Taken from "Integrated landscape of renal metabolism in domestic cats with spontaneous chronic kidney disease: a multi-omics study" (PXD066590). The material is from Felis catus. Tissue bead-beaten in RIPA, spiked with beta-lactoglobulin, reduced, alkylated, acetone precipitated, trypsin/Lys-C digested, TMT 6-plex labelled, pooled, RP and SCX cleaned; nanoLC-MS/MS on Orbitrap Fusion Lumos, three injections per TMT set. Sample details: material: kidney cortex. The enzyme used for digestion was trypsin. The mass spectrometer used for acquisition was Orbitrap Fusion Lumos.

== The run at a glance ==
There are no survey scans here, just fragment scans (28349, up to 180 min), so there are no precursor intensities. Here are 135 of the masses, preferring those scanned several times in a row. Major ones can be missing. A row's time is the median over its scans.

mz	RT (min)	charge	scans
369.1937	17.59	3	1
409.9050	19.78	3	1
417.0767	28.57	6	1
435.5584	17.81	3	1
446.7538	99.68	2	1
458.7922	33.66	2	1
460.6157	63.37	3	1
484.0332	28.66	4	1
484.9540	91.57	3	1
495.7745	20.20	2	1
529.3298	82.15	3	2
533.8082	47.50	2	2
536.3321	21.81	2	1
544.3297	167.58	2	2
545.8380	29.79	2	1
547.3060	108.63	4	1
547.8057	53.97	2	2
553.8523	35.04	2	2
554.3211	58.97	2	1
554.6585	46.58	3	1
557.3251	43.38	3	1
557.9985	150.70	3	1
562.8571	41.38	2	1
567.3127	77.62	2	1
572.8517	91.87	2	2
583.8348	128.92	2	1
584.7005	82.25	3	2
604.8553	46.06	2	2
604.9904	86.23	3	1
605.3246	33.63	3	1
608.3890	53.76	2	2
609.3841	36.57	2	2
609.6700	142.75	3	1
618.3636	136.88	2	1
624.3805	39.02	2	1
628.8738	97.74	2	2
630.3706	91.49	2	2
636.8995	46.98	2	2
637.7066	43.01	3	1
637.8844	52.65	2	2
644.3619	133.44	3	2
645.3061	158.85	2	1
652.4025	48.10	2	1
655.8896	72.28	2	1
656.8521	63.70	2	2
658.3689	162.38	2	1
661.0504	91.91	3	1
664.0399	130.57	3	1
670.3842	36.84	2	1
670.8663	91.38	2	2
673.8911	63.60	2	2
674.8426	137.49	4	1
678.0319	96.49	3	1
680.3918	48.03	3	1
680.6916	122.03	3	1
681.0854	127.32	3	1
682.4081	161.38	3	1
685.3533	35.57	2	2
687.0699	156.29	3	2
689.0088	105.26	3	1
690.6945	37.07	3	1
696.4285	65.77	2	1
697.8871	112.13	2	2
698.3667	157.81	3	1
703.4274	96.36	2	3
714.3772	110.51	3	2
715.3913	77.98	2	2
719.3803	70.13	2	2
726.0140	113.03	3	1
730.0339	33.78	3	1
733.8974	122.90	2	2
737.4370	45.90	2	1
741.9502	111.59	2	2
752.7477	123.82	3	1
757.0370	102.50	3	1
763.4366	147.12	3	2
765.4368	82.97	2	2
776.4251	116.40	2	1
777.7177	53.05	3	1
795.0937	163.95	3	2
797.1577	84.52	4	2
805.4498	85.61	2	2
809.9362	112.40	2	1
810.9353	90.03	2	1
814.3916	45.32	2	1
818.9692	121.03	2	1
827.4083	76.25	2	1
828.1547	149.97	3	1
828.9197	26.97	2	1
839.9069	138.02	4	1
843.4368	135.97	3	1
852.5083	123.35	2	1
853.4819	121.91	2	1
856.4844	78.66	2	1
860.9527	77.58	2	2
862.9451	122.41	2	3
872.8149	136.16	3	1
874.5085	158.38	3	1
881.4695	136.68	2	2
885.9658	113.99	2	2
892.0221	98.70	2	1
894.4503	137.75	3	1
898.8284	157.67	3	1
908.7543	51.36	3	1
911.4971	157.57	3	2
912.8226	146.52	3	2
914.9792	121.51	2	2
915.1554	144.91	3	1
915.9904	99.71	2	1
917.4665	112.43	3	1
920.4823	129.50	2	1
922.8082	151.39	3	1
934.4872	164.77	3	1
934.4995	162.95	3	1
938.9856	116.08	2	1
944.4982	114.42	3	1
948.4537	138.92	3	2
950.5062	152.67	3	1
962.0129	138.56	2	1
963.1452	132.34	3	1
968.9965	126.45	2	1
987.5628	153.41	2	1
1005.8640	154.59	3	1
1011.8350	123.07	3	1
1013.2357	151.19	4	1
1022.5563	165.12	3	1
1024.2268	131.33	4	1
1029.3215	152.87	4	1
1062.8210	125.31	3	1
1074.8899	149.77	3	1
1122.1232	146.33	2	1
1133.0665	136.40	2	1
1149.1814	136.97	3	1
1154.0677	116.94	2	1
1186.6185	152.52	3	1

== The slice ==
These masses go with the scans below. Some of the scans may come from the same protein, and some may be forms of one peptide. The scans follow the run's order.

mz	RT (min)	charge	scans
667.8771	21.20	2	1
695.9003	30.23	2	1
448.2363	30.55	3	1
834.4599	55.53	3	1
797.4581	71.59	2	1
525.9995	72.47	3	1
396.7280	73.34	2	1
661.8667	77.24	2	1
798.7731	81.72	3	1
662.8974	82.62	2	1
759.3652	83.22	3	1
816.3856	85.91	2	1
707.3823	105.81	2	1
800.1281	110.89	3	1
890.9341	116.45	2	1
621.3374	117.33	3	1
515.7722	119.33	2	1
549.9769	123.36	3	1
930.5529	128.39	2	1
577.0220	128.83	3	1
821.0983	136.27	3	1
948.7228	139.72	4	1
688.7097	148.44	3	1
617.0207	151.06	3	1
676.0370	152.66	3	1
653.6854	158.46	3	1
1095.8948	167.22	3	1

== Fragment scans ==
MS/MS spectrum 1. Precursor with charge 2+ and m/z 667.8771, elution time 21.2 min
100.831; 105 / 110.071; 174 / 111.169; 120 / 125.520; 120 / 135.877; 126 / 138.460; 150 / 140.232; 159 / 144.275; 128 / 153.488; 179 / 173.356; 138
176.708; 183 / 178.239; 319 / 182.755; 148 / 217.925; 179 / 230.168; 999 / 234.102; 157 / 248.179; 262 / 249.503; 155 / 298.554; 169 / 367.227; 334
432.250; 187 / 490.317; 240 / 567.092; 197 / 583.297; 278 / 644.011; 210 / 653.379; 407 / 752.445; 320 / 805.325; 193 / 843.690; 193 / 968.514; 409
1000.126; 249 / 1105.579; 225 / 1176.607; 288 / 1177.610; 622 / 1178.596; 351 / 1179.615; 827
Top candidate: [+229.1629]-HSEVYNK[+229.1629]
Chance of being right: 0.95
Protein: glycerophosphocholine cholinephosphodiesterase (ENPP6, A0ABI7WY19)
Fragment matches:
100.831; 105 = ? / 110.071; 174 = imm. H / 111.169; 120 = ? / 125.520; 120 = ? / 135.877; 126 = ? / 138.460; 150 = ? / 140.232; 159 = ? / 144.275; 128 = ? / 153.488; 179 = ? / 173.356; 138 = ?
176.708; 183 = ? / 178.239; 319 = ? / 182.755; 148 = ? / 217.925; 179 = ? / 230.168; 999 = tag ion / 234.102; 157 = ? / 248.179; 262 = ? / 249.503; 155 = ? / 298.554; 169 = ? / 367.227; 334 = b1
432.250; 187 = y5-18^2 / 490.317; 240 = y2 / 567.092; 197 = ? / 583.297; 278 = b3 / 644.011; 210 = ? / 653.379; 407 = y3 / 752.445; 320 = y4 / 805.325; 193 = ? / 843.690; 193 = ? / 968.514; 409 = y6
1000.126; 249 = ? / 1105.579; 225 = ? / 1176.607; 288 = ? / 1177.610; 622 = ? / 1178.596; 351 = ? / 1179.615; 827 = ?

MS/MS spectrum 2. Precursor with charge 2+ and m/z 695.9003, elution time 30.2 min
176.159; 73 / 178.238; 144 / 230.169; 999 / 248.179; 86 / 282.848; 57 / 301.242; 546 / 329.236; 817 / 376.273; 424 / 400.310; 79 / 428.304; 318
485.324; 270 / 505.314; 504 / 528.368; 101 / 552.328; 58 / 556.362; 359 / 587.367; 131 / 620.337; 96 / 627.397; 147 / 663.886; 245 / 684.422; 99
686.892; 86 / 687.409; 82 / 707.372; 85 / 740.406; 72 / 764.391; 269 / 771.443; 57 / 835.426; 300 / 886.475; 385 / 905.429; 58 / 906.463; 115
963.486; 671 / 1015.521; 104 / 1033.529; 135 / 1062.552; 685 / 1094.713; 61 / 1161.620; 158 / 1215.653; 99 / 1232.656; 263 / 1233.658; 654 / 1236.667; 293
Top candidate: [+229.1629]-VVGAAGSDEK[+229.1629]
Chance of being right: 0.99
Protein: Prostaglandin reductase 1 (PTGR1, A0ABI7WG65)
Fragment matches:
176.159; 73 = ? / 178.238; 144 = ? / 230.169; 999 = tag ion / 248.179; 86 = ? / 282.848; 57 = ? / 301.242; 546 = a1 / 329.236; 817 = b1 / 376.273; 424 = y1 / 400.310; 79 = a2 / 428.304; 318 = b2
485.324; 270 = b3 / 505.314; 504 = y2 / 528.368; 101 = a4 / 552.328; 58 = ? / 556.362; 359 = b4 / 587.367; 131 = ? / 620.337; 96 = y3 / 627.397; 147 = b5 / 663.886; 245 = ? / 684.422; 99 = b6
686.892; 86 = precursor-18^2 / 687.409; 82 = ? / 707.372; 85 = y4 / 740.406; 72 = ? / 764.391; 269 = y5 / 771.443; 57 = b7 / 835.426; 300 = y6 / 886.475; 385 = b8 / 905.429; 58 = ? / 906.463; 115 = y7
963.486; 671 = y8 / 1015.521; 104 = b9 / 1033.529; 135 = ? / 1062.552; 685 = y9 / 1094.713; 61 = ? / 1161.620; 158 = ? / 1215.653; 99 = ? / 1232.656; 263 = ? / 1233.658; 654 = ? / 1236.667; 293 = ?

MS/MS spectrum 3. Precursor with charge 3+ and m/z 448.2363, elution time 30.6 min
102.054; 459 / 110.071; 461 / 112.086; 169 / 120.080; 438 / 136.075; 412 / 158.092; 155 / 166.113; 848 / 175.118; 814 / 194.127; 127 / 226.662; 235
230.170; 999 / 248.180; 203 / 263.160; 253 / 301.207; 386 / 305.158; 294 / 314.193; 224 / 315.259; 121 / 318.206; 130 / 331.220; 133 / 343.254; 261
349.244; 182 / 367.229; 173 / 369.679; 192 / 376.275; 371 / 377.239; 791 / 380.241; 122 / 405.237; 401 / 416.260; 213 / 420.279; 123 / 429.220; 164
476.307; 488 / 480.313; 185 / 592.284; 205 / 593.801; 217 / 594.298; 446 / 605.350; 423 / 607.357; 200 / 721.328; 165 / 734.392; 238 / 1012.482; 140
Top candidate: [+229.1629]-FVEEYDRR
Chance of being right: 0.99
Protein: Angiotensin-converting enzyme (ACE, A0ABI7Z7Y4)
Fragment matches:
102.054; 459 = imm. E / 110.071; 461 = ? / 112.086; 169 = imm. R-17 / 120.080; 438 = imm. F / 136.075; 412 = imm. Y / 158.092; 155 = y1-17 / 166.113; 848 = y2^2 / 175.118; 814 = y1 / 194.127; 127 = ? / 226.662; 235 = ?
230.170; 999 = tag ion / 248.180; 203 = ? / 263.160; 253 = ? / 301.207; 386 = ? / 305.158; 294 = y4^2 / 314.193; 224 = y2-17 / 315.259; 121 = ? / 318.206; 130 = ? / 331.220; 133 = y2 / 343.254; 261 = ?
349.244; 182 = a1 / 367.229; 173 = ? / 369.679; 192 = y5^2 / 376.275; 371 = ? / 377.239; 791 = b1 / 380.241; 122 = ? / 405.237; 401 = ? / 416.260; 213 = ? / 420.279; 123 = ? / 429.220; 164 = y3-17
476.307; 488 = b2 / 480.313; 185 = ? / 592.284; 205 = y4-17 / 593.801; 217 = ? / 594.298; 446 = ? / 605.350; 423 = b3 / 607.357; 200 = ? / 721.328; 165 = y5-17 / 734.392; 238 = b4 / 1012.482; 140 = b6

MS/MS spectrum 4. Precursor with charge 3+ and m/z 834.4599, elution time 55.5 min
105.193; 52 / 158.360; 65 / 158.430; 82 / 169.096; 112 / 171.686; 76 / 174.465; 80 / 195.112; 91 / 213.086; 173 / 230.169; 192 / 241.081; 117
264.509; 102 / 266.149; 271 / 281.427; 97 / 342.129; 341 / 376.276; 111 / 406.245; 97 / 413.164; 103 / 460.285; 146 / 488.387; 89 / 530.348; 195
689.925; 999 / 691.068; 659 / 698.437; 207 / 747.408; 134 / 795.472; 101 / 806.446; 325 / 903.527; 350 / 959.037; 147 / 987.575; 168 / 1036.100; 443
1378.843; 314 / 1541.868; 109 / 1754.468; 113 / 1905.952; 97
Top candidate: [+42.0106]-SETAPPAPAASTPPEK[+229.1629]PAPGK[+229.1629]
Chance of being right: 0.90
Protein: a variant or close relative of H15 domain-containing protein (H1-4, A0ABI7XXE7)
Fragment matches:
105.193; 52 = ? / 158.360; 65 = ? / 158.430; 82 = ? / 169.096; 112 = internal-AP / 171.686; 76 = ? / 174.465; 80 = ? / 195.112; 91 = internal-PP / 213.086; 173 = ? / 230.169; 192 = tag ion / 241.081; 117 = b2-18
264.509; 102 = ? / 266.149; 271 = internal-APP / 281.427; 97 = ? / 342.129; 341 = b3-18 / 376.276; 111 = y1 / 406.245; 97 = ? / 413.164; 103 = b4-18 / 460.285; 146 = ? / 488.387; 89 = ? / 530.348; 195 = y3
689.925; 999 = y9^2 / 691.068; 659 = ? / 698.437; 207 = y5 / 747.408; 134 = ? / 795.472; 101 = ? / 806.446; 325 = ? / 903.527; 350 = y14^2 / 959.037; 147 = ? / 987.575; 168 = y16^2 / 1036.100; 443 = y17^2
1378.843; 314 = y9 / 1541.868; 109 = ? / 1754.468; 113 = ? / 1905.952; 97 = ?

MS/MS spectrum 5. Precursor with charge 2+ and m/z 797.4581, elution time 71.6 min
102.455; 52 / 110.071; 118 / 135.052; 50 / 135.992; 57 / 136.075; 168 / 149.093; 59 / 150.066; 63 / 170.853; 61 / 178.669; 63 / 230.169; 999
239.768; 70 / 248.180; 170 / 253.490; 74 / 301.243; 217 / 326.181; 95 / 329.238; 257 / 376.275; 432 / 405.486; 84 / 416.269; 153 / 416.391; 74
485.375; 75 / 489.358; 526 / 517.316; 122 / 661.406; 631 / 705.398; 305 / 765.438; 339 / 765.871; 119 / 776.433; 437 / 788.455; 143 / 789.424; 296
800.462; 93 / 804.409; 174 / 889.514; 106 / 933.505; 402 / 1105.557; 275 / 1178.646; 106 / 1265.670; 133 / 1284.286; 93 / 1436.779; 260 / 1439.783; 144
Top candidate: [+229.1629]-VSTTSIN[+0.9840]GDLK[+229.1629]
Chance of being right: 0.99
Protein: Transporter (SLC6A19, A0ABI7VQ51)
Fragment matches:
102.455; 52 = ? / 110.071; 118 = ? / 135.052; 50 = ? / 135.992; 57 = ? / 136.075; 168 = ? / 149.093; 59 = ? / 150.066; 63 = ? / 170.853; 61 = ? / 178.669; 63 = ? / 230.169; 999 = tag ion
239.768; 70 = ? / 248.180; 170 = ? / 253.490; 74 = ? / 301.243; 217 = a1 / 326.181; 95 = ? / 329.238; 257 = b1 / 376.275; 432 = y1 / 405.486; 84 = ? / 416.269; 153 = b2 / 416.391; 74 = ?
485.375; 75 = ? / 489.358; 526 = y2 / 517.316; 122 = b3 / 661.406; 631 = y4 / 705.398; 305 = b5 / 765.438; 339 = ? / 765.871; 119 = ? / 776.433; 437 = y5 / 788.455; 143 = precursor-18^2 / 789.424; 296 = ?
800.462; 93 = b6-18 / 804.409; 174 = ? / 889.514; 106 = y6 / 933.505; 402 = b7 / 1105.557; 275 = b9 / 1178.646; 106 = y9 / 1265.670; 133 = y10 / 1284.286; 93 = ? / 1436.779; 260 = ? / 1439.783; 144 = ?

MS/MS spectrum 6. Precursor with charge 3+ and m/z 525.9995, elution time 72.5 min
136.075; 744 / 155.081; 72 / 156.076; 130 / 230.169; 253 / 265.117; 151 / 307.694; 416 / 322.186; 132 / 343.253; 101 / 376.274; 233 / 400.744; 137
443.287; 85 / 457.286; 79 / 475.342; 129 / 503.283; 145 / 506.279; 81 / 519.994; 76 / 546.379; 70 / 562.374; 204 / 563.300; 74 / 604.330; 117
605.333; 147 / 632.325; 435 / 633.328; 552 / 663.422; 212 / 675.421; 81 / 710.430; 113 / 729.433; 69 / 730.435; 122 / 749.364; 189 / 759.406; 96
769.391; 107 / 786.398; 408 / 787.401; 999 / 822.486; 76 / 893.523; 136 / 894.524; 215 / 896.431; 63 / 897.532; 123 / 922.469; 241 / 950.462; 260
Top candidate: [+229.1629]-RLDVSLTSVK[+229.1629]
Chance of being right: 0.99
Protein: Galectin-3-binding protein (LGALS3BP, A0ABI7Y9R3)
Fragment matches:
136.075; 744 = ? / 155.081; 72 = ? / 156.076; 130 = ? / 230.169; 253 = tag ion / 265.117; 151 = ? / 307.694; 416 = b3^2 / 322.186; 132 = ? / 343.253; 101 = ? / 376.274; 233 = y1 / 400.744; 137 = b5^2
443.287; 85 = ? / 457.286; 79 = b6^2 / 475.342; 129 = y2 / 503.283; 145 = ? / 506.279; 81 = ? / 519.994; 76 = precursor-18^3 / 546.379; 70 = ? / 562.374; 204 = y3 / 563.300; 74 = ? / 604.330; 117 = ?
605.333; 147 = ? / 632.325; 435 = ? / 633.328; 552 = ? / 663.422; 212 = y4 / 675.421; 81 = ? / 710.430; 113 = ? / 729.433; 69 = ? / 730.435; 122 = ? / 749.364; 189 = ? / 759.406; 96 = ?
769.391; 107 = ? / 786.398; 408 = ? / 787.401; 999 = ? / 822.486; 76 = ? / 893.523; 136 = ? / 894.524; 215 = ? / 896.431; 63 = ? / 897.532; 123 = ? / 922.469; 241 = ? / 950.462; 260 = ?

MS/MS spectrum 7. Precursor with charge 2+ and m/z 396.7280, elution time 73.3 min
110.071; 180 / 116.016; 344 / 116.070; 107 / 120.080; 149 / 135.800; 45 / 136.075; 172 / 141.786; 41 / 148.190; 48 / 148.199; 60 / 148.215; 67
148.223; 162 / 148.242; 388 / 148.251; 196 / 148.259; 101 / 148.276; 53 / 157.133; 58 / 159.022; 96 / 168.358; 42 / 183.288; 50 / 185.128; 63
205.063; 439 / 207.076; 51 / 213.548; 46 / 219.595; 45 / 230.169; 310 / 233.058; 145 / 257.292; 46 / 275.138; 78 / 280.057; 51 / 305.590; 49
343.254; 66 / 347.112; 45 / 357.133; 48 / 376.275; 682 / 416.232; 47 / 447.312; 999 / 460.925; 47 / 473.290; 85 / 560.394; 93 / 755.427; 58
Top candidate: none found

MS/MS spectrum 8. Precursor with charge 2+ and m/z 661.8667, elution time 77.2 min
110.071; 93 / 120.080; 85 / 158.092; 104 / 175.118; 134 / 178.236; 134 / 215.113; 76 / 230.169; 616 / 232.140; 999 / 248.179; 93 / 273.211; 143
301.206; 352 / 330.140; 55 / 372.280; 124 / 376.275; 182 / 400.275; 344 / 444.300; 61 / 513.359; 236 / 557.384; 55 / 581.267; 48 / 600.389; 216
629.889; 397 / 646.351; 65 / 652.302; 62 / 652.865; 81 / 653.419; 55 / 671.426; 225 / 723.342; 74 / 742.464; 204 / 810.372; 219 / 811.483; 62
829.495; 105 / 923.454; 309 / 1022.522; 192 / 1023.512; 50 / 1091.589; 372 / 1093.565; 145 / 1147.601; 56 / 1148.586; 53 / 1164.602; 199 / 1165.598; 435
Top candidate: [+229.1629]-AVVTAATMSSR
Chance of being right: 0.99
Protein: G-protein coupled receptors family 3 profile domain-containing protein (GRM7, A0ABI7VXK9)
Fragment matches:
110.071; 93 = ? / 120.080; 85 = ? / 158.092; 104 = y1-17 / 175.118; 134 = y1 / 178.236; 134 = ? / 215.113; 76 = ? / 230.169; 616 = tag ion / 232.140; 999 = ? / 248.179; 93 = ? / 273.211; 143 = a1
301.206; 352 = b1 / 330.140; 55 = ? / 372.280; 124 = a2 / 376.275; 182 = ? / 400.275; 344 = b2 / 444.300; 61 = ? / 513.359; 236 = ? / 557.384; 55 = ? / 581.267; 48 = y5 / 600.389; 216 = b4
629.889; 397 = ? / 646.351; 65 = ? / 652.302; 62 = y6 / 652.865; 81 = precursor-18^2 / 653.419; 55 = b5-18 / 671.426; 225 = b5 / 723.342; 74 = y7 / 742.464; 204 = b6 / 810.372; 219 = ? / 811.483; 62 = ?
829.495; 105 = ? / 923.454; 309 = y9 / 1022.522; 192 = y10 / 1023.512; 50 = ? / 1091.589; 372 = ? / 1093.565; 145 = ? / 1147.601; 56 = ? / 1148.586; 53 = ? / 1164.602; 199 = ? / 1165.598; 435 = ?

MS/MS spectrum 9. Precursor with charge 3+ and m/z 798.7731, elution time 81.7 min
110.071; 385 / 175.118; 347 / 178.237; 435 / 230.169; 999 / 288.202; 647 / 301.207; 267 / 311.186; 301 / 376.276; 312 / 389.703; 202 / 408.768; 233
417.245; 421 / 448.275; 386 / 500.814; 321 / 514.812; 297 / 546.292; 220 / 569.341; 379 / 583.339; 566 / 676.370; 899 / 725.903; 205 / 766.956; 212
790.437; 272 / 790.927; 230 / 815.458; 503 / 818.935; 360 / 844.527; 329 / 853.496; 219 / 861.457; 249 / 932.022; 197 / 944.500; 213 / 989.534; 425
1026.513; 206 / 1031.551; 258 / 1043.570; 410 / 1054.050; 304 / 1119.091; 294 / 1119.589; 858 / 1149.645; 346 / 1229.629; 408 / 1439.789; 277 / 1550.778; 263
Top candidate: [+229.1629]-EK[+229.1629]QPSHGEVEGLLDEIR
Chance of being right: 0.99
Protein: Galectin-3-binding protein (LGALS3BP, A0ABI7Y9R3)
Fragment matches:
110.071; 385 = imm. H / 175.118; 347 = y1 / 178.237; 435 = ? / 230.169; 999 = tag ion / 288.202; 647 = y2 / 301.207; 267 = ? / 311.186; 301 = ? / 376.276; 312 = ? / 389.703; 202 = ? / 408.768; 233 = ?
417.245; 421 = y3 / 448.275; 386 = ? / 500.814; 321 = ? / 514.812; 297 = b5^2 / 546.292; 220 = ? / 569.341; 379 = ? / 583.339; 566 = b6^2 / 676.370; 899 = b8^2 / 725.903; 205 = b9^2 / 766.956; 212 = ?
790.437; 272 = ? / 790.927; 230 = ? / 815.458; 503 = y7 / 818.935; 360 = b11^2 / 844.527; 329 = b3 / 853.496; 219 = ? / 861.457; 249 = ? / 932.022; 197 = b13^2 / 944.500; 213 = y8 / 989.534; 425 = b14^2
1026.513; 206 = ? / 1031.551; 258 = ? / 1043.570; 410 = y9 / 1054.050; 304 = b15^2 / 1119.091; 294 = ? / 1119.589; 858 = ? / 1149.645; 346 = ? / 1229.629; 408 = y11 / 1439.789; 277 = ? / 1550.778; 263 = y14

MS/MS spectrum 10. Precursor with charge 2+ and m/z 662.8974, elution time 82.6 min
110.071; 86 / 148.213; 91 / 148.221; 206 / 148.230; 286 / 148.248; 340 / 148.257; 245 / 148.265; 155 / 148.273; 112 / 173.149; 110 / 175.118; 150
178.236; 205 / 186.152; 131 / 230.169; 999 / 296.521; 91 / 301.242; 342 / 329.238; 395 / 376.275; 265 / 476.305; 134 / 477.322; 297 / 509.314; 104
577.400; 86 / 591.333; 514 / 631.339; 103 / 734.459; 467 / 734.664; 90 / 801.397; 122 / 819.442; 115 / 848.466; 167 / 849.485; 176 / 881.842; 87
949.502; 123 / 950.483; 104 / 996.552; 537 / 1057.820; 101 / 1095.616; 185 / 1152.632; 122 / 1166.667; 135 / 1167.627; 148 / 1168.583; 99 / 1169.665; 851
Top candidate: [+229.1629]-VFDGSITK[+229.1629]
Chance of being right: 0.99
Protein: Angiotensin-converting enzyme (ACE, A0ABI7Z7Y4)
Fragment matches:
110.071; 86 = ? / 148.213; 91 = ? / 148.221; 206 = ? / 148.230; 286 = ? / 148.248; 340 = ? / 148.257; 245 = ? / 148.265; 155 = ? / 148.273; 112 = ? / 173.149; 110 = ? / 175.118; 150 = ?
178.236; 205 = ? / 186.152; 131 = ? / 230.169; 999 = tag ion / 296.521; 91 = ? / 301.242; 342 = a1 / 329.238; 395 = b1 / 376.275; 265 = y1 / 476.305; 134 = b2 / 477.322; 297 = y2 / 509.314; 104 = ?
577.400; 86 = ? / 591.333; 514 = b3 / 631.339; 103 = ? / 734.459; 467 = y5 / 734.664; 90 = ? / 801.397; 122 = ? / 819.442; 115 = ? / 848.466; 167 = b6 / 849.485; 176 = y6 / 881.842; 87 = ?
949.502; 123 = ? / 950.483; 104 = ? / 996.552; 537 = y7 / 1057.820; 101 = ? / 1095.616; 185 = ? / 1152.632; 122 = ? / 1166.667; 135 = ? / 1167.627; 148 = ? / 1168.583; 99 = ? / 1169.665; 851 = ?

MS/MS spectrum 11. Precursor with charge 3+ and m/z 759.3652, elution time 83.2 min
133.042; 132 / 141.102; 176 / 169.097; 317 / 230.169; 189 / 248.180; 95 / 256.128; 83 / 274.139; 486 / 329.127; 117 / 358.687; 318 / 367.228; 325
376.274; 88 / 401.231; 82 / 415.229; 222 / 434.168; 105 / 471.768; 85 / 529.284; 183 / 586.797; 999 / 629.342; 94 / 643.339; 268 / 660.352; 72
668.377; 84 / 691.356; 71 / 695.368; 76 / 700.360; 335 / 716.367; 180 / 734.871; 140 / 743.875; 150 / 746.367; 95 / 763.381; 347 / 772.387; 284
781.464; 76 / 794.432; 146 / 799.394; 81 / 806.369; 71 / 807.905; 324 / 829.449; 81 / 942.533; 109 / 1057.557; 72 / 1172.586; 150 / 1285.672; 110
Top candidate: [+229.1629]-HPHDIIDDINSGAVEC[+57.0215]PAS
Chance of being right: 0.99
Protein: Large ribosomal subunit protein uL11 (A0ABI7XD17)
Fragment matches:
133.042; 132 = imm. C(cam) / 141.102; 176 = internal-PA-28 / 169.097; 317 = internal-PA / 230.169; 189 = tag ion / 248.180; 95 = ? / 256.128; 83 = y3-18 / 274.139; 486 = y3 / 329.127; 117 = internal-C[+57.0215]PA / 358.687; 318 = b4^2 / 367.228; 325 = b1
376.274; 88 = ? / 401.231; 82 = ? / 415.229; 222 = b5^2 / 434.168; 105 = y4 / 471.768; 85 = b6^2 / 529.284; 183 = b7^2 / 586.797; 999 = b8^2 / 629.342; 94 = ? / 643.339; 268 = b9^2 / 660.352; 72 = ?
668.377; 84 = ? / 691.356; 71 = b10-18^2 / 695.368; 76 = ? / 700.360; 335 = b10^2 / 716.367; 180 = b4 / 734.871; 140 = b11-18^2 / 743.875; 150 = b11^2 / 746.367; 95 = ? / 763.381; 347 = b12-18^2 / 772.387; 284 = b12^2
781.464; 76 = ? / 794.432; 146 = ? / 799.394; 81 = b13-17^2 / 806.369; 71 = ? / 807.905; 324 = b13^2 / 829.449; 81 = b5 / 942.533; 109 = b6 / 1057.557; 72 = b7 / 1172.586; 150 = b8 / 1285.672; 110 = b9

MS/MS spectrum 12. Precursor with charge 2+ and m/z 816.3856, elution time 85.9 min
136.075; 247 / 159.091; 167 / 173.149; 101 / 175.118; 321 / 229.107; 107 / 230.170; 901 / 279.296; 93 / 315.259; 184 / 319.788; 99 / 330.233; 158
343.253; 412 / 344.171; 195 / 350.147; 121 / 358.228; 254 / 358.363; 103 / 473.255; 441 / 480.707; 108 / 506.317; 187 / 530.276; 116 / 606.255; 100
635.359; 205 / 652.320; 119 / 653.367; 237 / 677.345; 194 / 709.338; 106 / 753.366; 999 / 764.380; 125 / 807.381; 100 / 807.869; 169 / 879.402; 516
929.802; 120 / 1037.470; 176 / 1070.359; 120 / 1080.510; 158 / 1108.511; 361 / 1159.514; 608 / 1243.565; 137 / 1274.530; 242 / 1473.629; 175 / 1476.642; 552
Top candidate: [+229.1629]-QDGFSDTGAYWR
Chance of being right: 0.99
Protein: Angiotensin-converting enzyme (ACE, A0ABI7Z7Y4)
Fragment matches:
136.075; 247 = imm. Y / 159.091; 167 = imm. W / 173.149; 101 = ? / 175.118; 321 = y1 / 229.107; 107 = ? / 230.170; 901 = tag ion / 279.296; 93 = ? / 315.259; 184 = ? / 319.788; 99 = ? / 330.233; 158 = a1
343.253; 412 = ? / 344.171; 195 = y2-17 / 350.147; 121 = internal-YW / 358.228; 254 = b1 / 358.363; 103 = ? / 473.255; 441 = b2 / 480.707; 108 = ? / 506.317; 187 = ? / 530.276; 116 = b3 / 606.255; 100 = ?
635.359; 205 = ? / 652.320; 119 = y5 / 653.367; 237 = ? / 677.345; 194 = b4 / 709.338; 106 = ? / 753.366; 999 = y6 / 764.380; 125 = b5 / 807.381; 100 = precursor-18^2 / 807.869; 169 = precursor-17^2 / 879.402; 516 = b6
929.802; 120 = ? / 1037.470; 176 = b8 / 1070.359; 120 = ? / 1080.510; 158 = a9 / 1108.511; 361 = b9 / 1159.514; 608 = y10 / 1243.565; 137 = ? / 1274.530; 242 = y11 / 1473.629; 175 = ? / 1476.642; 552 = ?

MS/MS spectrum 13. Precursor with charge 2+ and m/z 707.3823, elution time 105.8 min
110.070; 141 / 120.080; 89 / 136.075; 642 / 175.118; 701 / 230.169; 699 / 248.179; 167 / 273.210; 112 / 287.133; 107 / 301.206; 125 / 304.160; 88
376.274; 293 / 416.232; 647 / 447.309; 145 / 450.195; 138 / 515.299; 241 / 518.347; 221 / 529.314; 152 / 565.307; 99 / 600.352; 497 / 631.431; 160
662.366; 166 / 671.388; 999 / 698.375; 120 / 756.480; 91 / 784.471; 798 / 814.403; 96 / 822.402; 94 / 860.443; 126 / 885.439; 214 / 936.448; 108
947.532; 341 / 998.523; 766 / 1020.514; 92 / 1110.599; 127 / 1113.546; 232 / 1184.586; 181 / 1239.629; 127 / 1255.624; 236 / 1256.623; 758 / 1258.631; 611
Top candidate: [+229.1629]-ADLAAIYYER
Chance of being right: 0.99
Protein: glycerophosphocholine cholinephosphodiesterase (ENPP6, A0ABI7WY19)
Fragment matches:
110.070; 141 = ? / 120.080; 89 = ? / 136.075; 642 = imm. Y / 175.118; 701 = y1 / 230.169; 699 = tag ion / 248.179; 167 = ? / 273.210; 112 = a1 / 287.133; 107 = y2-17 / 301.206; 125 = b1 / 304.160; 88 = y2
376.274; 293 = ? / 416.232; 647 = b2 / 447.309; 145 = ? / 450.195; 138 = y3-17 / 515.299; 241 = ? / 518.347; 221 = ? / 529.314; 152 = b3 / 565.307; 99 = ? / 600.352; 497 = b4 / 631.431; 160 = ?
662.366; 166 = ? / 671.388; 999 = b5 / 698.375; 120 = precursor-18^2 / 756.480; 91 = a6 / 784.471; 798 = b6 / 814.403; 96 = y6 / 822.402; 94 = ? / 860.443; 126 = ? / 885.439; 214 = y7 / 936.448; 108 = ?
947.532; 341 = b7 / 998.523; 766 = y8 / 1020.514; 92 = ? / 1110.599; 127 = b8 / 1113.546; 232 = y9 / 1184.586; 181 = ? / 1239.629; 127 = b9 / 1255.624; 236 = ? / 1256.623; 758 = ? / 1258.631; 611 = ?

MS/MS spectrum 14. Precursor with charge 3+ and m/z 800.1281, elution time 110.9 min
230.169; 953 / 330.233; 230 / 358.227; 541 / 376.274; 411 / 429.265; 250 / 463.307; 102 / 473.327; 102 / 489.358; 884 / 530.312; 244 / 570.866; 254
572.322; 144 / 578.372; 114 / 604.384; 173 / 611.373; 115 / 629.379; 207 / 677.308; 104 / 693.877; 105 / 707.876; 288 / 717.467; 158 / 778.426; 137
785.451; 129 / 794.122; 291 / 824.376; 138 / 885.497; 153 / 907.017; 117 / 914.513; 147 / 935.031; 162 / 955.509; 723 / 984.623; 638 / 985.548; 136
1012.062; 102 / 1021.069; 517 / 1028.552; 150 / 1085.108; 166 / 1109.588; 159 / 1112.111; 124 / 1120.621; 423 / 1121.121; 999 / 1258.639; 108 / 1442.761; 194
Top candidate: [+229.1629]-QATVGDINTERPGLLDLK[+229.1629]
Chance of being right: 0.99
Protein: Acyl-CoA-binding protein (REEP5, A0ABI7WN12)
Fragment matches:
230.169; 953 = tag ion / 330.233; 230 = a1 / 358.227; 541 = b1 / 376.274; 411 = y1 / 429.265; 250 = b2 / 463.307; 102 = ? / 473.327; 102 = ? / 489.358; 884 = y2 / 530.312; 244 = b3 / 570.866; 254 = y8^2
572.322; 144 = ? / 578.372; 114 = ? / 604.384; 173 = y3 / 611.373; 115 = b4-18 / 629.379; 207 = b4 / 677.308; 104 = ? / 693.877; 105 = ? / 707.876; 288 = b11^2 / 717.467; 158 = y4 / 778.426; 137 = ?
785.451; 129 = ? / 794.122; 291 = precursor-18^3 / 824.376; 138 = ? / 885.497; 153 = y14^2 / 907.017; 117 = ? / 914.513; 147 = b7 / 935.031; 162 = y15^2 / 955.509; 723 = b16^2 / 984.623; 638 = y7 / 985.548; 136 = y16^2
1012.062; 102 = ? / 1021.069; 517 = y17^2 / 1028.552; 150 = b8 / 1085.108; 166 = ? / 1109.588; 159 = ? / 1112.111; 124 = ? / 1120.621; 423 = ? / 1121.121; 999 = ? / 1258.639; 108 = b10 / 1442.761; 194 = ?

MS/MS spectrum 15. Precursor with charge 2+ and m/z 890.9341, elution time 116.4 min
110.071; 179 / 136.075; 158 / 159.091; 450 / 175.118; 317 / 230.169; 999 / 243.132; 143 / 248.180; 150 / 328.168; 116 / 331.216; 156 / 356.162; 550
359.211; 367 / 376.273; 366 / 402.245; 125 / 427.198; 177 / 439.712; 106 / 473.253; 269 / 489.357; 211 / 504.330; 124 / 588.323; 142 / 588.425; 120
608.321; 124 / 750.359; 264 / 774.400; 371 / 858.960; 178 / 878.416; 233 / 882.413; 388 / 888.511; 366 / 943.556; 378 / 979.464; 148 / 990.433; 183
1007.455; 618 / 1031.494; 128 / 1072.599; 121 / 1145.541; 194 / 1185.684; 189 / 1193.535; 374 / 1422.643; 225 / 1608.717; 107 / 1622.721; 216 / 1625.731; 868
Top candidate: [+229.1629]-ENYNQEWWNLR
Chance of being right: 0.99
Protein: Angiotensin-converting enzyme (ACE, A0ABI7Z7Y4)
Fragment matches:
110.071; 179 = ? / 136.075; 158 = imm. Y / 159.091; 450 = imm. W / 175.118; 317 = y1 / 230.169; 999 = tag ion / 243.132; 143 = ? / 248.180; 150 = ? / 328.168; 116 = ? / 331.216; 156 = a1 / 356.162; 550 = ?
359.211; 367 = b1 / 376.273; 366 = ? / 402.245; 125 = y3 / 427.198; 177 = ? / 439.712; 106 = ? / 473.253; 269 = b2 / 489.357; 211 = ? / 504.330; 124 = ? / 588.323; 142 = y4 / 588.425; 120 = ?
608.321; 124 = a3 / 750.359; 264 = b4 / 774.400; 371 = y5 / 858.960; 178 = ? / 878.416; 233 = b5 / 882.413; 388 = precursor-17^2 / 888.511; 366 = ? / 943.556; 378 = ? / 979.464; 148 = a6 / 990.433; 183 = b6-17
1007.455; 618 = b6 / 1031.494; 128 = y7 / 1072.599; 121 = ? / 1145.541; 194 = y8 / 1185.684; 189 = ? / 1193.535; 374 = b7 / 1422.643; 225 = y10 / 1608.717; 107 = ? / 1622.721; 216 = ? / 1625.731; 868 = ?

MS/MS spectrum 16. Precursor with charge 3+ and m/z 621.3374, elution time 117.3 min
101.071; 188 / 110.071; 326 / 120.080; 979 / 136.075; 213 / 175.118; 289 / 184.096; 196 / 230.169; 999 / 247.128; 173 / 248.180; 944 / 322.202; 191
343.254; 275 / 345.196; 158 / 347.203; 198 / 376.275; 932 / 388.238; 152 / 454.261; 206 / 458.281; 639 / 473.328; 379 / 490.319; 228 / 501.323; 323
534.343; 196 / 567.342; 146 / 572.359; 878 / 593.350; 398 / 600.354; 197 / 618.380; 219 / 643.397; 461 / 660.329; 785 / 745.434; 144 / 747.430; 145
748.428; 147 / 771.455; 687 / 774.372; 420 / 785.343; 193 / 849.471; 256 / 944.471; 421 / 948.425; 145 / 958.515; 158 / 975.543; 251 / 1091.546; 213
Top candidate: [+229.1629]-ASLAAQFGLNPTDTAR
Chance of being right: 0.99
Protein: Iron hydrogenase small subunit domain-containing protein (CIAO3, A0ABI7WK47)
Fragment matches:
101.071; 188 = imm. Q / 110.071; 326 = ? / 120.080; 979 = imm. F / 136.075; 213 = ? / 175.118; 289 = y1 / 184.096; 196 = ? / 230.169; 999 = tag ion / 247.128; 173 = ? / 248.180; 944 = ? / 322.202; 191 = ?
343.254; 275 = ? / 345.196; 158 = ? / 347.203; 198 = y3 / 376.275; 932 = ? / 388.238; 152 = b2 / 454.261; 206 = ? / 458.281; 639 = ? / 473.328; 379 = a3 / 490.319; 228 = ? / 501.323; 323 = b3
534.343; 196 = ? / 567.342; 146 = ? / 572.359; 878 = b4 / 593.350; 398 = ? / 600.354; 197 = ? / 618.380; 219 = ? / 643.397; 461 = b5 / 660.329; 785 = y6 / 745.434; 144 = ? / 747.430; 145 = ?
748.428; 147 = ? / 771.455; 687 = b6 / 774.372; 420 = y7 / 785.343; 193 = ? / 849.471; 256 = ? / 944.471; 421 = y9 / 948.425; 145 = ? / 958.515; 158 = b8-17 / 975.543; 251 = b8 / 1091.546; 213 = y10

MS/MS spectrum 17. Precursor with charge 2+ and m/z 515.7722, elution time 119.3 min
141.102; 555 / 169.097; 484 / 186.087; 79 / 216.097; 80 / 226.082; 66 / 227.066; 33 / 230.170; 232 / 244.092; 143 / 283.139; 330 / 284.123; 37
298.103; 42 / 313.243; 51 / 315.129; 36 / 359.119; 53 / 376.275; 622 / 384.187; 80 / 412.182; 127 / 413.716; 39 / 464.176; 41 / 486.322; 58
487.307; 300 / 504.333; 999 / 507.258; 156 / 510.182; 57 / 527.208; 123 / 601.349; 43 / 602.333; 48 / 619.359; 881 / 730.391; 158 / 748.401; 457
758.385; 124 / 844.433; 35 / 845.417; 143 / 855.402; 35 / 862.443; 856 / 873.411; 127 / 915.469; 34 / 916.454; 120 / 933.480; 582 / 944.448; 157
Top candidate: APDGADQK[+229.1629]
Chance of being right: 0.70
Alternatives: other 0.30
Fragment matches:
141.102; 555 = a2 / 169.097; 484 = b2 / 186.087; 79 = ? / 216.097; 80 = internal-DQ-28 / 226.082; 66 = ? / 227.066; 33 = ? / 230.170; 232 = tag ion / 244.092; 143 = internal-DQ / 283.139; 330 = ? / 284.123; 37 = b3
298.103; 42 = ? / 313.243; 51 = ? / 315.129; 36 = internal-ADQ / 359.119; 53 = internal-DGAD / 376.275; 622 = y1 / 384.187; 80 = a5 / 412.182; 127 = b5 / 413.716; 39 = ? / 464.176; 41 = ? / 486.322; 58 = y2-18
487.307; 300 = y2-17 / 504.333; 999 = y2 / 507.258; 156 = precursor-17^2 / 510.182; 57 = ? / 527.208; 123 = b6 / 601.349; 43 = y3-18 / 602.333; 48 = y3-17 / 619.359; 881 = y3 / 730.391; 158 = y5-17 / 748.401; 457 = ?
758.385; 124 = ? / 844.433; 35 = y6-18 / 845.417; 143 = y6-17 / 855.402; 35 = ? / 862.443; 856 = y6 / 873.411; 127 = ? / 915.469; 34 = ? / 916.454; 120 = ? / 933.480; 582 = ? / 944.448; 157 = ?

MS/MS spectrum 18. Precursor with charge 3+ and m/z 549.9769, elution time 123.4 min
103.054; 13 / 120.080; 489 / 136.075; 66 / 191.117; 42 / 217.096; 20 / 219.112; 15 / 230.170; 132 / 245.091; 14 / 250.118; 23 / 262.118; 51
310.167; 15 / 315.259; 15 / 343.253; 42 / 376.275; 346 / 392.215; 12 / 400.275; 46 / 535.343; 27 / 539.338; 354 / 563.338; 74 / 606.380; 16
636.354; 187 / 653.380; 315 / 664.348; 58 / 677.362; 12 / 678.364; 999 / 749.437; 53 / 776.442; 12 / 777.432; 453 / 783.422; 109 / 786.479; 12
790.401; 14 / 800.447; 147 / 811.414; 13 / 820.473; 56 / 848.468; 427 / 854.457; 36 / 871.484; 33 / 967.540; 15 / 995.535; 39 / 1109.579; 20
Top candidate: [+229.1629]-LGYDVAFNYK[+229.1629]
Chance of being right: 0.99
Protein: Prostaglandin reductase 1 (PTGR1, A0ABI7WG65)
Fragment matches:
103.054; 13 = ? / 120.080; 489 = imm. F / 136.075; 66 = imm. Y / 191.117; 42 = internal-AF-28 / 217.096; 20 = ? / 219.112; 15 = internal-AF / 230.170; 132 = tag ion / 245.091; 14 = ? / 250.118; 23 = ? / 262.118; 51 = internal-FN
310.167; 15 = ? / 315.259; 15 = a1 / 343.253; 42 = b1 / 376.275; 346 = y1 / 392.215; 12 = y4-17^2 / 400.275; 46 = b2 / 535.343; 27 = a3 / 539.338; 354 = y2 / 563.338; 74 = b3 / 606.380; 16 = ?
636.354; 187 = y3-17 / 653.380; 315 = y3 / 664.348; 58 = ? / 677.362; 12 = ? / 678.364; 999 = b4 / 749.437; 53 = a5 / 776.442; 12 = ? / 777.432; 453 = b5 / 783.422; 109 = y4-17 / 786.479; 12 = ?
790.401; 14 = ? / 800.447; 147 = y4 / 811.414; 13 = ? / 820.473; 56 = a6 / 848.468; 427 = b6 / 854.457; 36 = y5-17 / 871.484; 33 = y5 / 967.540; 15 = a7 / 995.535; 39 = b7 / 1109.579; 20 = b8

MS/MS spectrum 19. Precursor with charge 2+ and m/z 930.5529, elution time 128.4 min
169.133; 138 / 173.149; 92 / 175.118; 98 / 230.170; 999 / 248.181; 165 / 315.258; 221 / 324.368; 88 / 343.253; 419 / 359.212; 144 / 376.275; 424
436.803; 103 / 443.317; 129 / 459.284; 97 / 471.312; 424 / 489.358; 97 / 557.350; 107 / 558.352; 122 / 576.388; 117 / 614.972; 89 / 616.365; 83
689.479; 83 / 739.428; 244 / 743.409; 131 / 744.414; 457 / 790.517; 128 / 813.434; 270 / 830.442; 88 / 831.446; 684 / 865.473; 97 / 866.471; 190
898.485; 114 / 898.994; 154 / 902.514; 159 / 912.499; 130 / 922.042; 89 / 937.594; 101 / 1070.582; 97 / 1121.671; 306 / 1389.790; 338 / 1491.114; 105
Top candidate: [+229.1629]-IQPGNPSFTLSLK[+229.1629]
Chance of being right: 0.99
Protein: a variant or close relative of AP complex subunit beta (AP2B1, A0ABI7YT77)
Fragment matches:
169.133; 138 = ? / 173.149; 92 = ? / 175.118; 98 = ? / 230.170; 999 = tag ion / 248.181; 165 = ? / 315.258; 221 = a1 / 324.368; 88 = ? / 343.253; 419 = b1 / 359.212; 144 = ? / 376.275; 424 = y1
436.803; 103 = ? / 443.317; 129 = a2 / 459.284; 97 = ? / 471.312; 424 = b2 / 489.358; 97 = y2 / 557.350; 107 = ? / 558.352; 122 = ? / 576.388; 117 = y3 / 614.972; 89 = ? / 616.365; 83 = ?
689.479; 83 = y4 / 739.428; 244 = b5 / 743.409; 131 = ? / 744.414; 457 = ? / 790.517; 128 = y5 / 813.434; 270 = ? / 830.442; 88 = ? / 831.446; 684 = ? / 865.473; 97 = ? / 866.471; 190 = ?
898.485; 114 = ? / 898.994; 154 = ? / 902.514; 159 = ? / 912.499; 130 = ? / 922.042; 89 = precursor-17^2 / 937.594; 101 = y6 / 1070.582; 97 = b8 / 1121.671; 306 = y8 / 1389.790; 338 = y11 / 1491.114; 105 = ?

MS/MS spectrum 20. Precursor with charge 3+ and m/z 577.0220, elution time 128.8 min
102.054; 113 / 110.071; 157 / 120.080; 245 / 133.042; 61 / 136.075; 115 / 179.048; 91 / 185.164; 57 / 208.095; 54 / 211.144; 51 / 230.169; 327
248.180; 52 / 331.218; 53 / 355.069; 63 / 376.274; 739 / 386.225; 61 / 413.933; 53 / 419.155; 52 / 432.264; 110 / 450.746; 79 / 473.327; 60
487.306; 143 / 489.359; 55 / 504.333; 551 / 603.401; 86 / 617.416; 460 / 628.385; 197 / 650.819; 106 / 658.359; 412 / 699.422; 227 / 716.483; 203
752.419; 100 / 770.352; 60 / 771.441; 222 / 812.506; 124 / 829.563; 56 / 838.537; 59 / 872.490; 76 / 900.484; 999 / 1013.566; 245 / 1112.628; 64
Top candidate: [+229.1629]-TTPELEIVLQK[+229.1629]
Chance of being right: 0.99
Protein: Elongator complex protein 1 (ELP1, A0ABI7WIS0)
Fragment matches:
102.054; 113 = imm. E / 110.071; 157 = ? / 120.080; 245 = ? / 133.042; 61 = ? / 136.075; 115 = ? / 179.048; 91 = ? / 185.164; 57 = ? / 208.095; 54 = ? / 211.144; 51 = ? / 230.169; 327 = tag ion
248.180; 52 = ? / 331.218; 53 = b1 / 355.069; 63 = ? / 376.274; 739 = y1 / 386.225; 61 = ? / 413.933; 53 = ? / 419.155; 52 = ? / 432.264; 110 = b2 / 450.746; 79 = ? / 473.327; 60 = ?
487.306; 143 = y2-17 / 489.359; 55 = ? / 504.333; 551 = y2 / 603.401; 86 = ? / 617.416; 460 = y3 / 628.385; 197 = ? / 650.819; 106 = ? / 658.359; 412 = b4 / 699.422; 227 = ? / 716.483; 203 = y4
752.419; 100 = ? / 770.352; 60 = ? / 771.441; 222 = b5 / 812.506; 124 = ? / 829.563; 56 = y5 / 838.537; 59 = ? / 872.490; 76 = a6 / 900.484; 999 = b6 / 1013.566; 245 = b7 / 1112.628; 64 = b8

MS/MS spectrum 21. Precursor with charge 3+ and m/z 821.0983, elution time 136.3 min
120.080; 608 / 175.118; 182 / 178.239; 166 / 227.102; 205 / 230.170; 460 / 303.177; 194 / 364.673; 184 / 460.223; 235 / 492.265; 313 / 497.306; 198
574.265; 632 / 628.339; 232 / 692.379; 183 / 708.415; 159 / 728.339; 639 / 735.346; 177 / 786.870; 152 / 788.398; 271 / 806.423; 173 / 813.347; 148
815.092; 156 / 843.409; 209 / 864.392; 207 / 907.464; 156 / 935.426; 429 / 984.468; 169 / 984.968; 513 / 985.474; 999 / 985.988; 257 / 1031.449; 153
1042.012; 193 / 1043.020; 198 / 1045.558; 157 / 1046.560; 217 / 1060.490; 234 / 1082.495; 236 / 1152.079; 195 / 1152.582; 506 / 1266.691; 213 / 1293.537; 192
Top candidate: [+229.1629]-FDGGEEAFISGEFNSLRK[+229.1629]
Chance of being right: 0.90
Protein: 2,4-dienoyl-CoA reductase 1 (NADK, A0ABI7YMC4)
Fragment matches:
120.080; 608 = imm. F / 175.118; 182 = ? / 178.239; 166 = ? / 227.102; 205 = ? / 230.170; 460 = tag ion / 303.177; 194 = ? / 364.673; 184 = ? / 460.223; 235 = ? / 492.265; 313 = b2 / 497.306; 198 = y6^2
574.265; 632 = ? / 628.339; 232 = ? / 692.379; 183 = ? / 708.415; 159 = ? / 728.339; 639 = ? / 735.346; 177 = b5 / 786.870; 152 = ? / 788.398; 271 = ? / 806.423; 173 = ? / 813.347; 148 = ?
815.092; 156 = precursor-18^3 / 843.409; 209 = ? / 864.392; 207 = b6 / 907.464; 156 = ? / 935.426; 429 = b7 / 984.468; 169 = ? / 984.968; 513 = ? / 985.474; 999 = ? / 985.988; 257 = ? / 1031.449; 153 = ?
1042.012; 193 = ? / 1043.020; 198 = y17^2 / 1045.558; 157 = ? / 1046.560; 217 = ? / 1060.490; 234 = ? / 1082.495; 236 = b8 / 1152.079; 195 = ? / 1152.582; 506 = ? / 1266.691; 213 = y9 / 1293.537; 192 = ?

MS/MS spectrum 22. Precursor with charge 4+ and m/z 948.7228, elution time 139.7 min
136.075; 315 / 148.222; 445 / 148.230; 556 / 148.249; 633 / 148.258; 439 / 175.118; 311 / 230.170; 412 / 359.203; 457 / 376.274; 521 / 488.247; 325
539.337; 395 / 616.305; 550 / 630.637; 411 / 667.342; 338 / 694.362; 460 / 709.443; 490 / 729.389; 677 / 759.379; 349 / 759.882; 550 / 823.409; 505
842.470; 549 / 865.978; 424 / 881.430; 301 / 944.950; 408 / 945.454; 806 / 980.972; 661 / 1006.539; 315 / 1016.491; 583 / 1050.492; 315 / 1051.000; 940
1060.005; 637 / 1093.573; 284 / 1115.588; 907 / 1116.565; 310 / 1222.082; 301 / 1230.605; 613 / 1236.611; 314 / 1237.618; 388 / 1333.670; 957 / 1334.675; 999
Top candidate: [+229.1629]-REDAITQQNTMQNEAASLLDPGSSYLLQEPSR
Chance of being right: 0.90
Protein: Pro-apoptotic WT1 regulator (PAWR, A0ABI7X3Y7)
Fragment matches:
136.075; 315 = imm. Y / 148.222; 445 = ? / 148.230; 556 = ? / 148.249; 633 = ? / 148.258; 439 = ? / 175.118; 311 = y1 / 230.170; 412 = tag ion / 359.203; 457 = y3 / 376.274; 521 = ? / 488.247; 325 = y4
539.337; 395 = ? / 616.305; 550 = y5 / 630.637; 411 = ? / 667.342; 338 = y12^2 / 694.362; 460 = ? / 709.443; 490 = ? / 729.389; 677 = y6 / 759.379; 349 = b11^2 / 759.882; 550 = b11^2 13C / 823.409; 505 = b12^2
842.470; 549 = y7 / 865.978; 424 = ? / 881.430; 301 = ? / 944.950; 408 = b14^2 / 945.454; 806 = b14^2 13C / 980.972; 661 = ? / 1006.539; 315 = ? / 1016.491; 583 = ? / 1050.492; 315 = b17-18^2 / 1051.000; 940 = b17-17^2
1060.005; 637 = ? / 1093.573; 284 = ? / 1115.588; 907 = ? / 1116.565; 310 = ? / 1222.082; 301 = ? / 1230.605; 613 = ? / 1236.611; 314 = y11 / 1237.618; 388 = y11 13C / 1333.670; 957 = y12 / 1334.675; 999 = y12 13C

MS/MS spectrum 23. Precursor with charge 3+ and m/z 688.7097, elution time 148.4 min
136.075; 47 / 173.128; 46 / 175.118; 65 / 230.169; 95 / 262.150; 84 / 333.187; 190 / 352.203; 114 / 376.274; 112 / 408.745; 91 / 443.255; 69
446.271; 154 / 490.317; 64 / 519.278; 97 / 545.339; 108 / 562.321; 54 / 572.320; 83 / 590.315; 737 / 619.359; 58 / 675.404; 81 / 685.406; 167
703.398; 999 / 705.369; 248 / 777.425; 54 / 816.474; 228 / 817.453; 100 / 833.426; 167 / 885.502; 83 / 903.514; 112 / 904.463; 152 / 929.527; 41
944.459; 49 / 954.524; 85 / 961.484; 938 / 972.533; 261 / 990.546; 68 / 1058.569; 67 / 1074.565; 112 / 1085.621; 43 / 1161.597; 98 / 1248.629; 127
Top candidate: [+229.1629]-GMTALLSSLGAQC[+57.0215]VIASR
Chance of being right: 0.99
Protein: 2,4-dienoyl-CoA reductase 1 (NADK, A0ABI7YMC4)
Fragment matches:
136.075; 47 = ? / 173.128; 46 = ? / 175.118; 65 = y1 / 230.169; 95 = tag ion / 262.150; 84 = y2 / 333.187; 190 = y3 / 352.203; 114 = ? / 376.274; 112 = ? / 408.745; 91 = ? / 443.255; 69 = ?
446.271; 154 = y4 / 490.317; 64 = ? / 519.278; 97 = b3 / 545.339; 108 = y5 / 562.321; 54 = a4 / 572.320; 83 = ? / 590.315; 737 = b4 / 619.359; 58 = ? / 675.404; 81 = a5 / 685.406; 167 = ?
703.398; 999 = b5 / 705.369; 248 = y6 / 777.425; 54 = ? / 816.474; 228 = b6 / 817.453; 100 = ? / 833.426; 167 = y7 / 885.502; 83 = b7-18 / 903.514; 112 = b7 / 904.463; 152 = y8 / 929.527; 41 = ?
944.459; 49 = y9-17 / 954.524; 85 = ? / 961.484; 938 = y9 / 972.533; 261 = b8-18 / 990.546; 68 = b8 / 1058.569; 67 = ? / 1074.565; 112 = y10 / 1085.621; 43 = b9-18 / 1161.597; 98 = y11 / 1248.629; 127 = y12

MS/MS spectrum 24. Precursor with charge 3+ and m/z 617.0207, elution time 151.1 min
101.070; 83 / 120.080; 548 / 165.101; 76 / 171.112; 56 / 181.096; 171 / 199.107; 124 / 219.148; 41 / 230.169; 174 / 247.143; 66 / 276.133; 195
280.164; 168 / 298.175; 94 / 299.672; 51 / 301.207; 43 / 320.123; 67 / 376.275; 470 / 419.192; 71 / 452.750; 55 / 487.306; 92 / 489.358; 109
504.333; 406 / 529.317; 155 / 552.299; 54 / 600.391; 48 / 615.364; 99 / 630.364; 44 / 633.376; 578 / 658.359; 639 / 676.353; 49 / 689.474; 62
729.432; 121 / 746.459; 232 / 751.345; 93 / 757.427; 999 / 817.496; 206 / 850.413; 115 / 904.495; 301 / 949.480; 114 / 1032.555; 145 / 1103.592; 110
Top candidate: [+229.1629]-ALDEVFQAIEQK[+229.1629]
Chance of being right: 0.99
Protein: WH2 domain-containing protein (A0ABI7XFK7)
Fragment matches:
101.070; 83 = imm. Q / 120.080; 548 = imm. F / 165.101; 76 = ? / 171.112; 56 = ? / 181.096; 171 = ? / 199.107; 124 = ? / 219.148; 41 = internal-VF-28 / 230.169; 174 = tag ion / 247.143; 66 = internal-VF / 276.133; 195 = internal-FQ
280.164; 168 = ? / 298.175; 94 = ? / 299.672; 51 = ? / 301.207; 43 = b1 / 320.123; 67 = ? / 376.275; 470 = y1 / 419.192; 71 = ? / 452.750; 55 = ? / 487.306; 92 = y2-17 / 489.358; 109 = ?
504.333; 406 = y2 / 529.317; 155 = b3 / 552.299; 54 = ? / 600.391; 48 = ? / 615.364; 99 = y3-18 / 630.364; 44 = a4 / 633.376; 578 = y3 / 658.359; 639 = b4 / 676.353; 49 = ? / 689.474; 62 = ?
729.432; 121 = y4-17 / 746.459; 232 = y4 / 751.345; 93 = ? / 757.427; 999 = b5 / 817.496; 206 = y5 / 850.413; 115 = ? / 904.495; 301 = b6 / 949.480; 114 = ? / 1032.555; 145 = b7 / 1103.592; 110 = b8

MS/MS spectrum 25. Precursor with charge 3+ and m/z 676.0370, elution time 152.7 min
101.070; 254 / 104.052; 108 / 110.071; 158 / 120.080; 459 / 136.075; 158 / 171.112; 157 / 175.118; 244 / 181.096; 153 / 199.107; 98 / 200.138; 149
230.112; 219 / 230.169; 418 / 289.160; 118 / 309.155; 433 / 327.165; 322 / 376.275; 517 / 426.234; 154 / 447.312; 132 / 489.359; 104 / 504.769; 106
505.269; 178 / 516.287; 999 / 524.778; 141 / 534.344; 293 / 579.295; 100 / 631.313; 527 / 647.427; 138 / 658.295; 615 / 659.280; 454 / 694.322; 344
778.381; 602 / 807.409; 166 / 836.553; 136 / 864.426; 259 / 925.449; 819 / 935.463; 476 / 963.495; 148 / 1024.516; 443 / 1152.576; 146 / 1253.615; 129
Top candidate: [+229.1629]-FDSDLQLAMELSAK[+229.1629]
Chance of being right: 0.99
Protein: Ankyrin repeat domain-containing protein (ANKRD13A, A0ABI7ZR97)
Fragment matches:
101.070; 254 = imm. Q / 104.052; 108 = imm. M / 110.071; 158 = ? / 120.080; 459 = imm. F / 136.075; 158 = ? / 171.112; 157 = ? / 175.118; 244 = ? / 181.096; 153 = ? / 199.107; 98 = ? / 200.138; 149 = ?
230.112; 219 = ? / 230.169; 418 = tag ion / 289.160; 118 = ? / 309.155; 433 = ? / 327.165; 322 = ? / 376.275; 517 = y1 / 426.234; 154 = ? / 447.312; 132 = y2 / 489.359; 104 = ? / 504.769; 106 = ?
505.269; 178 = ? / 516.287; 999 = ? / 524.778; 141 = ? / 534.344; 293 = y3 / 579.295; 100 = b3 / 631.313; 527 = ? / 647.427; 138 = y4 / 658.295; 615 = ? / 659.280; 454 = ? / 694.322; 344 = b4
778.381; 602 = ? / 807.409; 166 = b5 / 836.553; 136 = ? / 864.426; 259 = ? / 925.449; 819 = ? / 935.463; 476 = b6 / 963.495; 148 = ? / 1024.516; 443 = ? / 1152.576; 146 = ? / 1253.615; 129 = ?

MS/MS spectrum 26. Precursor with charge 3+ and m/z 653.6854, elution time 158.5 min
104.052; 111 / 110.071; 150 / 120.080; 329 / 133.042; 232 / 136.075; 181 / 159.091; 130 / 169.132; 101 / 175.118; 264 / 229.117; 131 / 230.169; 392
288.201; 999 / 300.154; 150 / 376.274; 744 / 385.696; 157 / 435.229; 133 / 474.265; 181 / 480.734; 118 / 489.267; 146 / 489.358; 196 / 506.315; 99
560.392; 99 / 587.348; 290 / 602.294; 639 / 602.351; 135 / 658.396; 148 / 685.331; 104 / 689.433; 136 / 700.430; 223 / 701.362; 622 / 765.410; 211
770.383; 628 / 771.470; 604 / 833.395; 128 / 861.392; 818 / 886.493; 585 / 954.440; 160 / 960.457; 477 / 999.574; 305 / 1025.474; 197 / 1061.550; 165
Top candidate: [+229.1629]-QEDVC[+57.0215]VIDALLADIR
Chance of being right: 0.99
Protein: WH2 domain-containing protein (A0ABI7XFK7)
Fragment matches:
104.052; 111 = ? / 110.071; 150 = ? / 120.080; 329 = ? / 133.042; 232 = imm. C(cam) / 136.075; 181 = ? / 159.091; 130 = ? / 169.132; 101 = ? / 175.118; 264 = y1 / 229.117; 131 = internal-ID / 230.169; 392 = tag ion
288.201; 999 = y2 / 300.154; 150 = internal-IDA / 376.274; 744 = ? / 385.696; 157 = ? / 435.229; 133 = ? / 474.265; 181 = y4 / 480.734; 118 = ? / 489.267; 146 = ? / 489.358; 196 = ? / 506.315; 99 = ?
560.392; 99 = ? / 587.348; 290 = y5 / 602.294; 639 = b3 / 602.351; 135 = ? / 658.396; 148 = ? / 685.331; 104 = ? / 689.433; 136 = ? / 700.430; 223 = y6 / 701.362; 622 = b4 / 765.410; 211 = ?
770.383; 628 = ? / 771.470; 604 = y7 / 833.395; 128 = a5 / 861.392; 818 = b5 / 886.493; 585 = y8 / 954.440; 160 = ? / 960.457; 477 = b6 / 999.574; 305 = y9 / 1025.474; 197 = ? / 1061.550; 165 = ?

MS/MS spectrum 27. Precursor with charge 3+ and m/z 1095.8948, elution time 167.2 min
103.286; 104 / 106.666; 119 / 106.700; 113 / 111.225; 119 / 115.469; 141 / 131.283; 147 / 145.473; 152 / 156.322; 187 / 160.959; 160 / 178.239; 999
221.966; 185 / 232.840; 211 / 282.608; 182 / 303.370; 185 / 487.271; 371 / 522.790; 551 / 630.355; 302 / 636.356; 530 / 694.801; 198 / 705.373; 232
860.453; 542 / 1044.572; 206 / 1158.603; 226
Top candidate: [+229.1629]-LGTTEELANLAAFLC[+57.0215]SDYASWIN[+0.9840]GAVIR
Chance of being right: 0.60
Alternatives: other 0.40
Protein: 2,4-dienoyl-CoA reductase 1 (NADK, A0ABI7YMC4), if the peptide is right
Fragment matches:
103.286; 104 = ? / 106.666; 119 = ? / 106.700; 113 = ? / 111.225; 119 = ? / 115.469; 141 = ? / 131.283; 147 = ? / 145.473; 152 = ? / 156.322; 187 = ? / 160.959; 160 = ? / 178.239; 999 = ?
221.966; 185 = ? / 232.840; 211 = ? / 282.608; 182 = ? / 303.370; 185 = ? / 487.271; 371 = ? / 522.790; 551 = ? / 630.355; 302 = y6 / 636.356; 530 = ? / 694.801; 198 = ? / 705.373; 232 = ?
860.453; 542 = b6 / 1044.572; 206 = b8 / 1158.603; 226 = b9

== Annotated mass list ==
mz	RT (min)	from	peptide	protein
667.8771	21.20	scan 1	[+229.1629]-HSEVYNK[+229.1629]	ENPP6
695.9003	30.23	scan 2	[+229.1629]-VVGAAGSDEK[+229.1629]	PTGR1
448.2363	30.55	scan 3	[+229.1629]-FVEEYDRR	ACE
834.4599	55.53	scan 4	[+42.0106]-SETAPPAPAASTPPEK[+229.1629]PAPGK[+229.1629]	a variant or close relative of H1-4
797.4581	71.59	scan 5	[+229.1629]-VSTTSIN[+0.9840]GDLK[+229.1629]	SLC6A19
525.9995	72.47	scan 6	[+229.1629]-RLDVSLTSVK[+229.1629]	LGALS3BP
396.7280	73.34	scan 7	unassigned	-
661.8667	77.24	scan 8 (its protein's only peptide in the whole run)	[+229.1629]-AVVTAATMSSR	GRM7 (rests on one peptide)
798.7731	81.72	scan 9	[+229.1629]-EK[+229.1629]QPSHGEVEGLLDEIR	LGALS3BP
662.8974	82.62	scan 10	[+229.1629]-VFDGSITK[+229.1629]	ACE
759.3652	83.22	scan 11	[+229.1629]-HPHDIIDDINSGAVEC[+57.0215]PAS	Large ribosomal subunit protein uL11 (A0ABI7XD17)
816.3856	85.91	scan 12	[+229.1629]-QDGFSDTGAYWR	ACE
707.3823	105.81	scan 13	[+229.1629]-ADLAAIYYER	ENPP6
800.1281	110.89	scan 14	[+229.1629]-QATVGDINTERPGLLDLK[+229.1629]	REEP5
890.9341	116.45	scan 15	[+229.1629]-ENYNQEWWNLR	ACE
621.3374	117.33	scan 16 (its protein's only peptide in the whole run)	[+229.1629]-ASLAAQFGLNPTDTAR	CIAO3 (rests on one peptide)
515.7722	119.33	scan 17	APDGADQK[+229.1629] (uncertain)	-
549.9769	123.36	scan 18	[+229.1629]-LGYDVAFNYK[+229.1629]	PTGR1
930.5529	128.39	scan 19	[+229.1629]-IQPGNPSFTLSLK[+229.1629]	a variant or close relative of AP2B1
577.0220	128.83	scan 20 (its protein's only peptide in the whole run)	[+229.1629]-TTPELEIVLQK[+229.1629]	ELP1 (rests on one peptide)
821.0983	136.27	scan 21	[+229.1629]-FDGGEEAFISGEFNSLRK[+229.1629]	NADK
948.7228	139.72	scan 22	[+229.1629]-REDAITQQNTMQNEAASLLDPGSSYLLQEPSR	PAWR
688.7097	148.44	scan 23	[+229.1629]-GMTALLSSLGAQC[+57.0215]VIASR	NADK
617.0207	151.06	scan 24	[+229.1629]-ALDEVFQAIEQK[+229.1629]	WH2 domain-containing protein (A0ABI7XFK7)
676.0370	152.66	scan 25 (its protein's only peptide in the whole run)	[+229.1629]-FDSDLQLAMELSAK[+229.1629]	ANKRD13A (rests on one peptide)
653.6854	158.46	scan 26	[+229.1629]-QEDVC[+57.0215]VIDALLADIR	WH2 domain-containing protein (A0ABI7XFK7)
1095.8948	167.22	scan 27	[+229.1629]-LGTTEELANLAAFLC[+57.0215]SDYASWIN[+0.9840]GAVIR (uncertain)	NADK, if the peptide is right

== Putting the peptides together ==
- Scans 1 and 13: 2 peptides of glycerophosphocholine cholinephosphodiesterase (ENPP6, A0ABI7WY19). These scans cover residues 238-247 and 339-345 of its 496 residues.
- Scans 2 and 18: 2 peptides of Prostaglandin reductase 1 (PTGR1, A0ABI7WG65). These scans cover residues 202-211 and 218-227 of its 362 residues.
- Scans 3, 10, 12 and 15: 4 peptides of Angiotensin-converting enzyme (ACE, A0ABI7Z7Y4). These scans cover residues 227-238, 662-669 and 1086-1104 of its 1316 residues.
- Scans 6 and 9: 2 peptides of Galectin-3-binding protein (LGALS3BP, A0ABI7Y9R3). These scans cover residues 218-227 and 333-349 of its 562 residues.
- Scans 21 and 23: 2 peptides of 2,4-dienoyl-CoA reductase 1 (NADK, A0ABI7YMC4). These scans cover residues 271-288 and 496-513 of its 532 residues. Scan 27 may belong here too.
- Scans 24 and 26: 2 peptides of WH2 domain-containing protein (A0ABI7XFK7). These scans cover residues 132-143 and 217-231 of its 484 residues.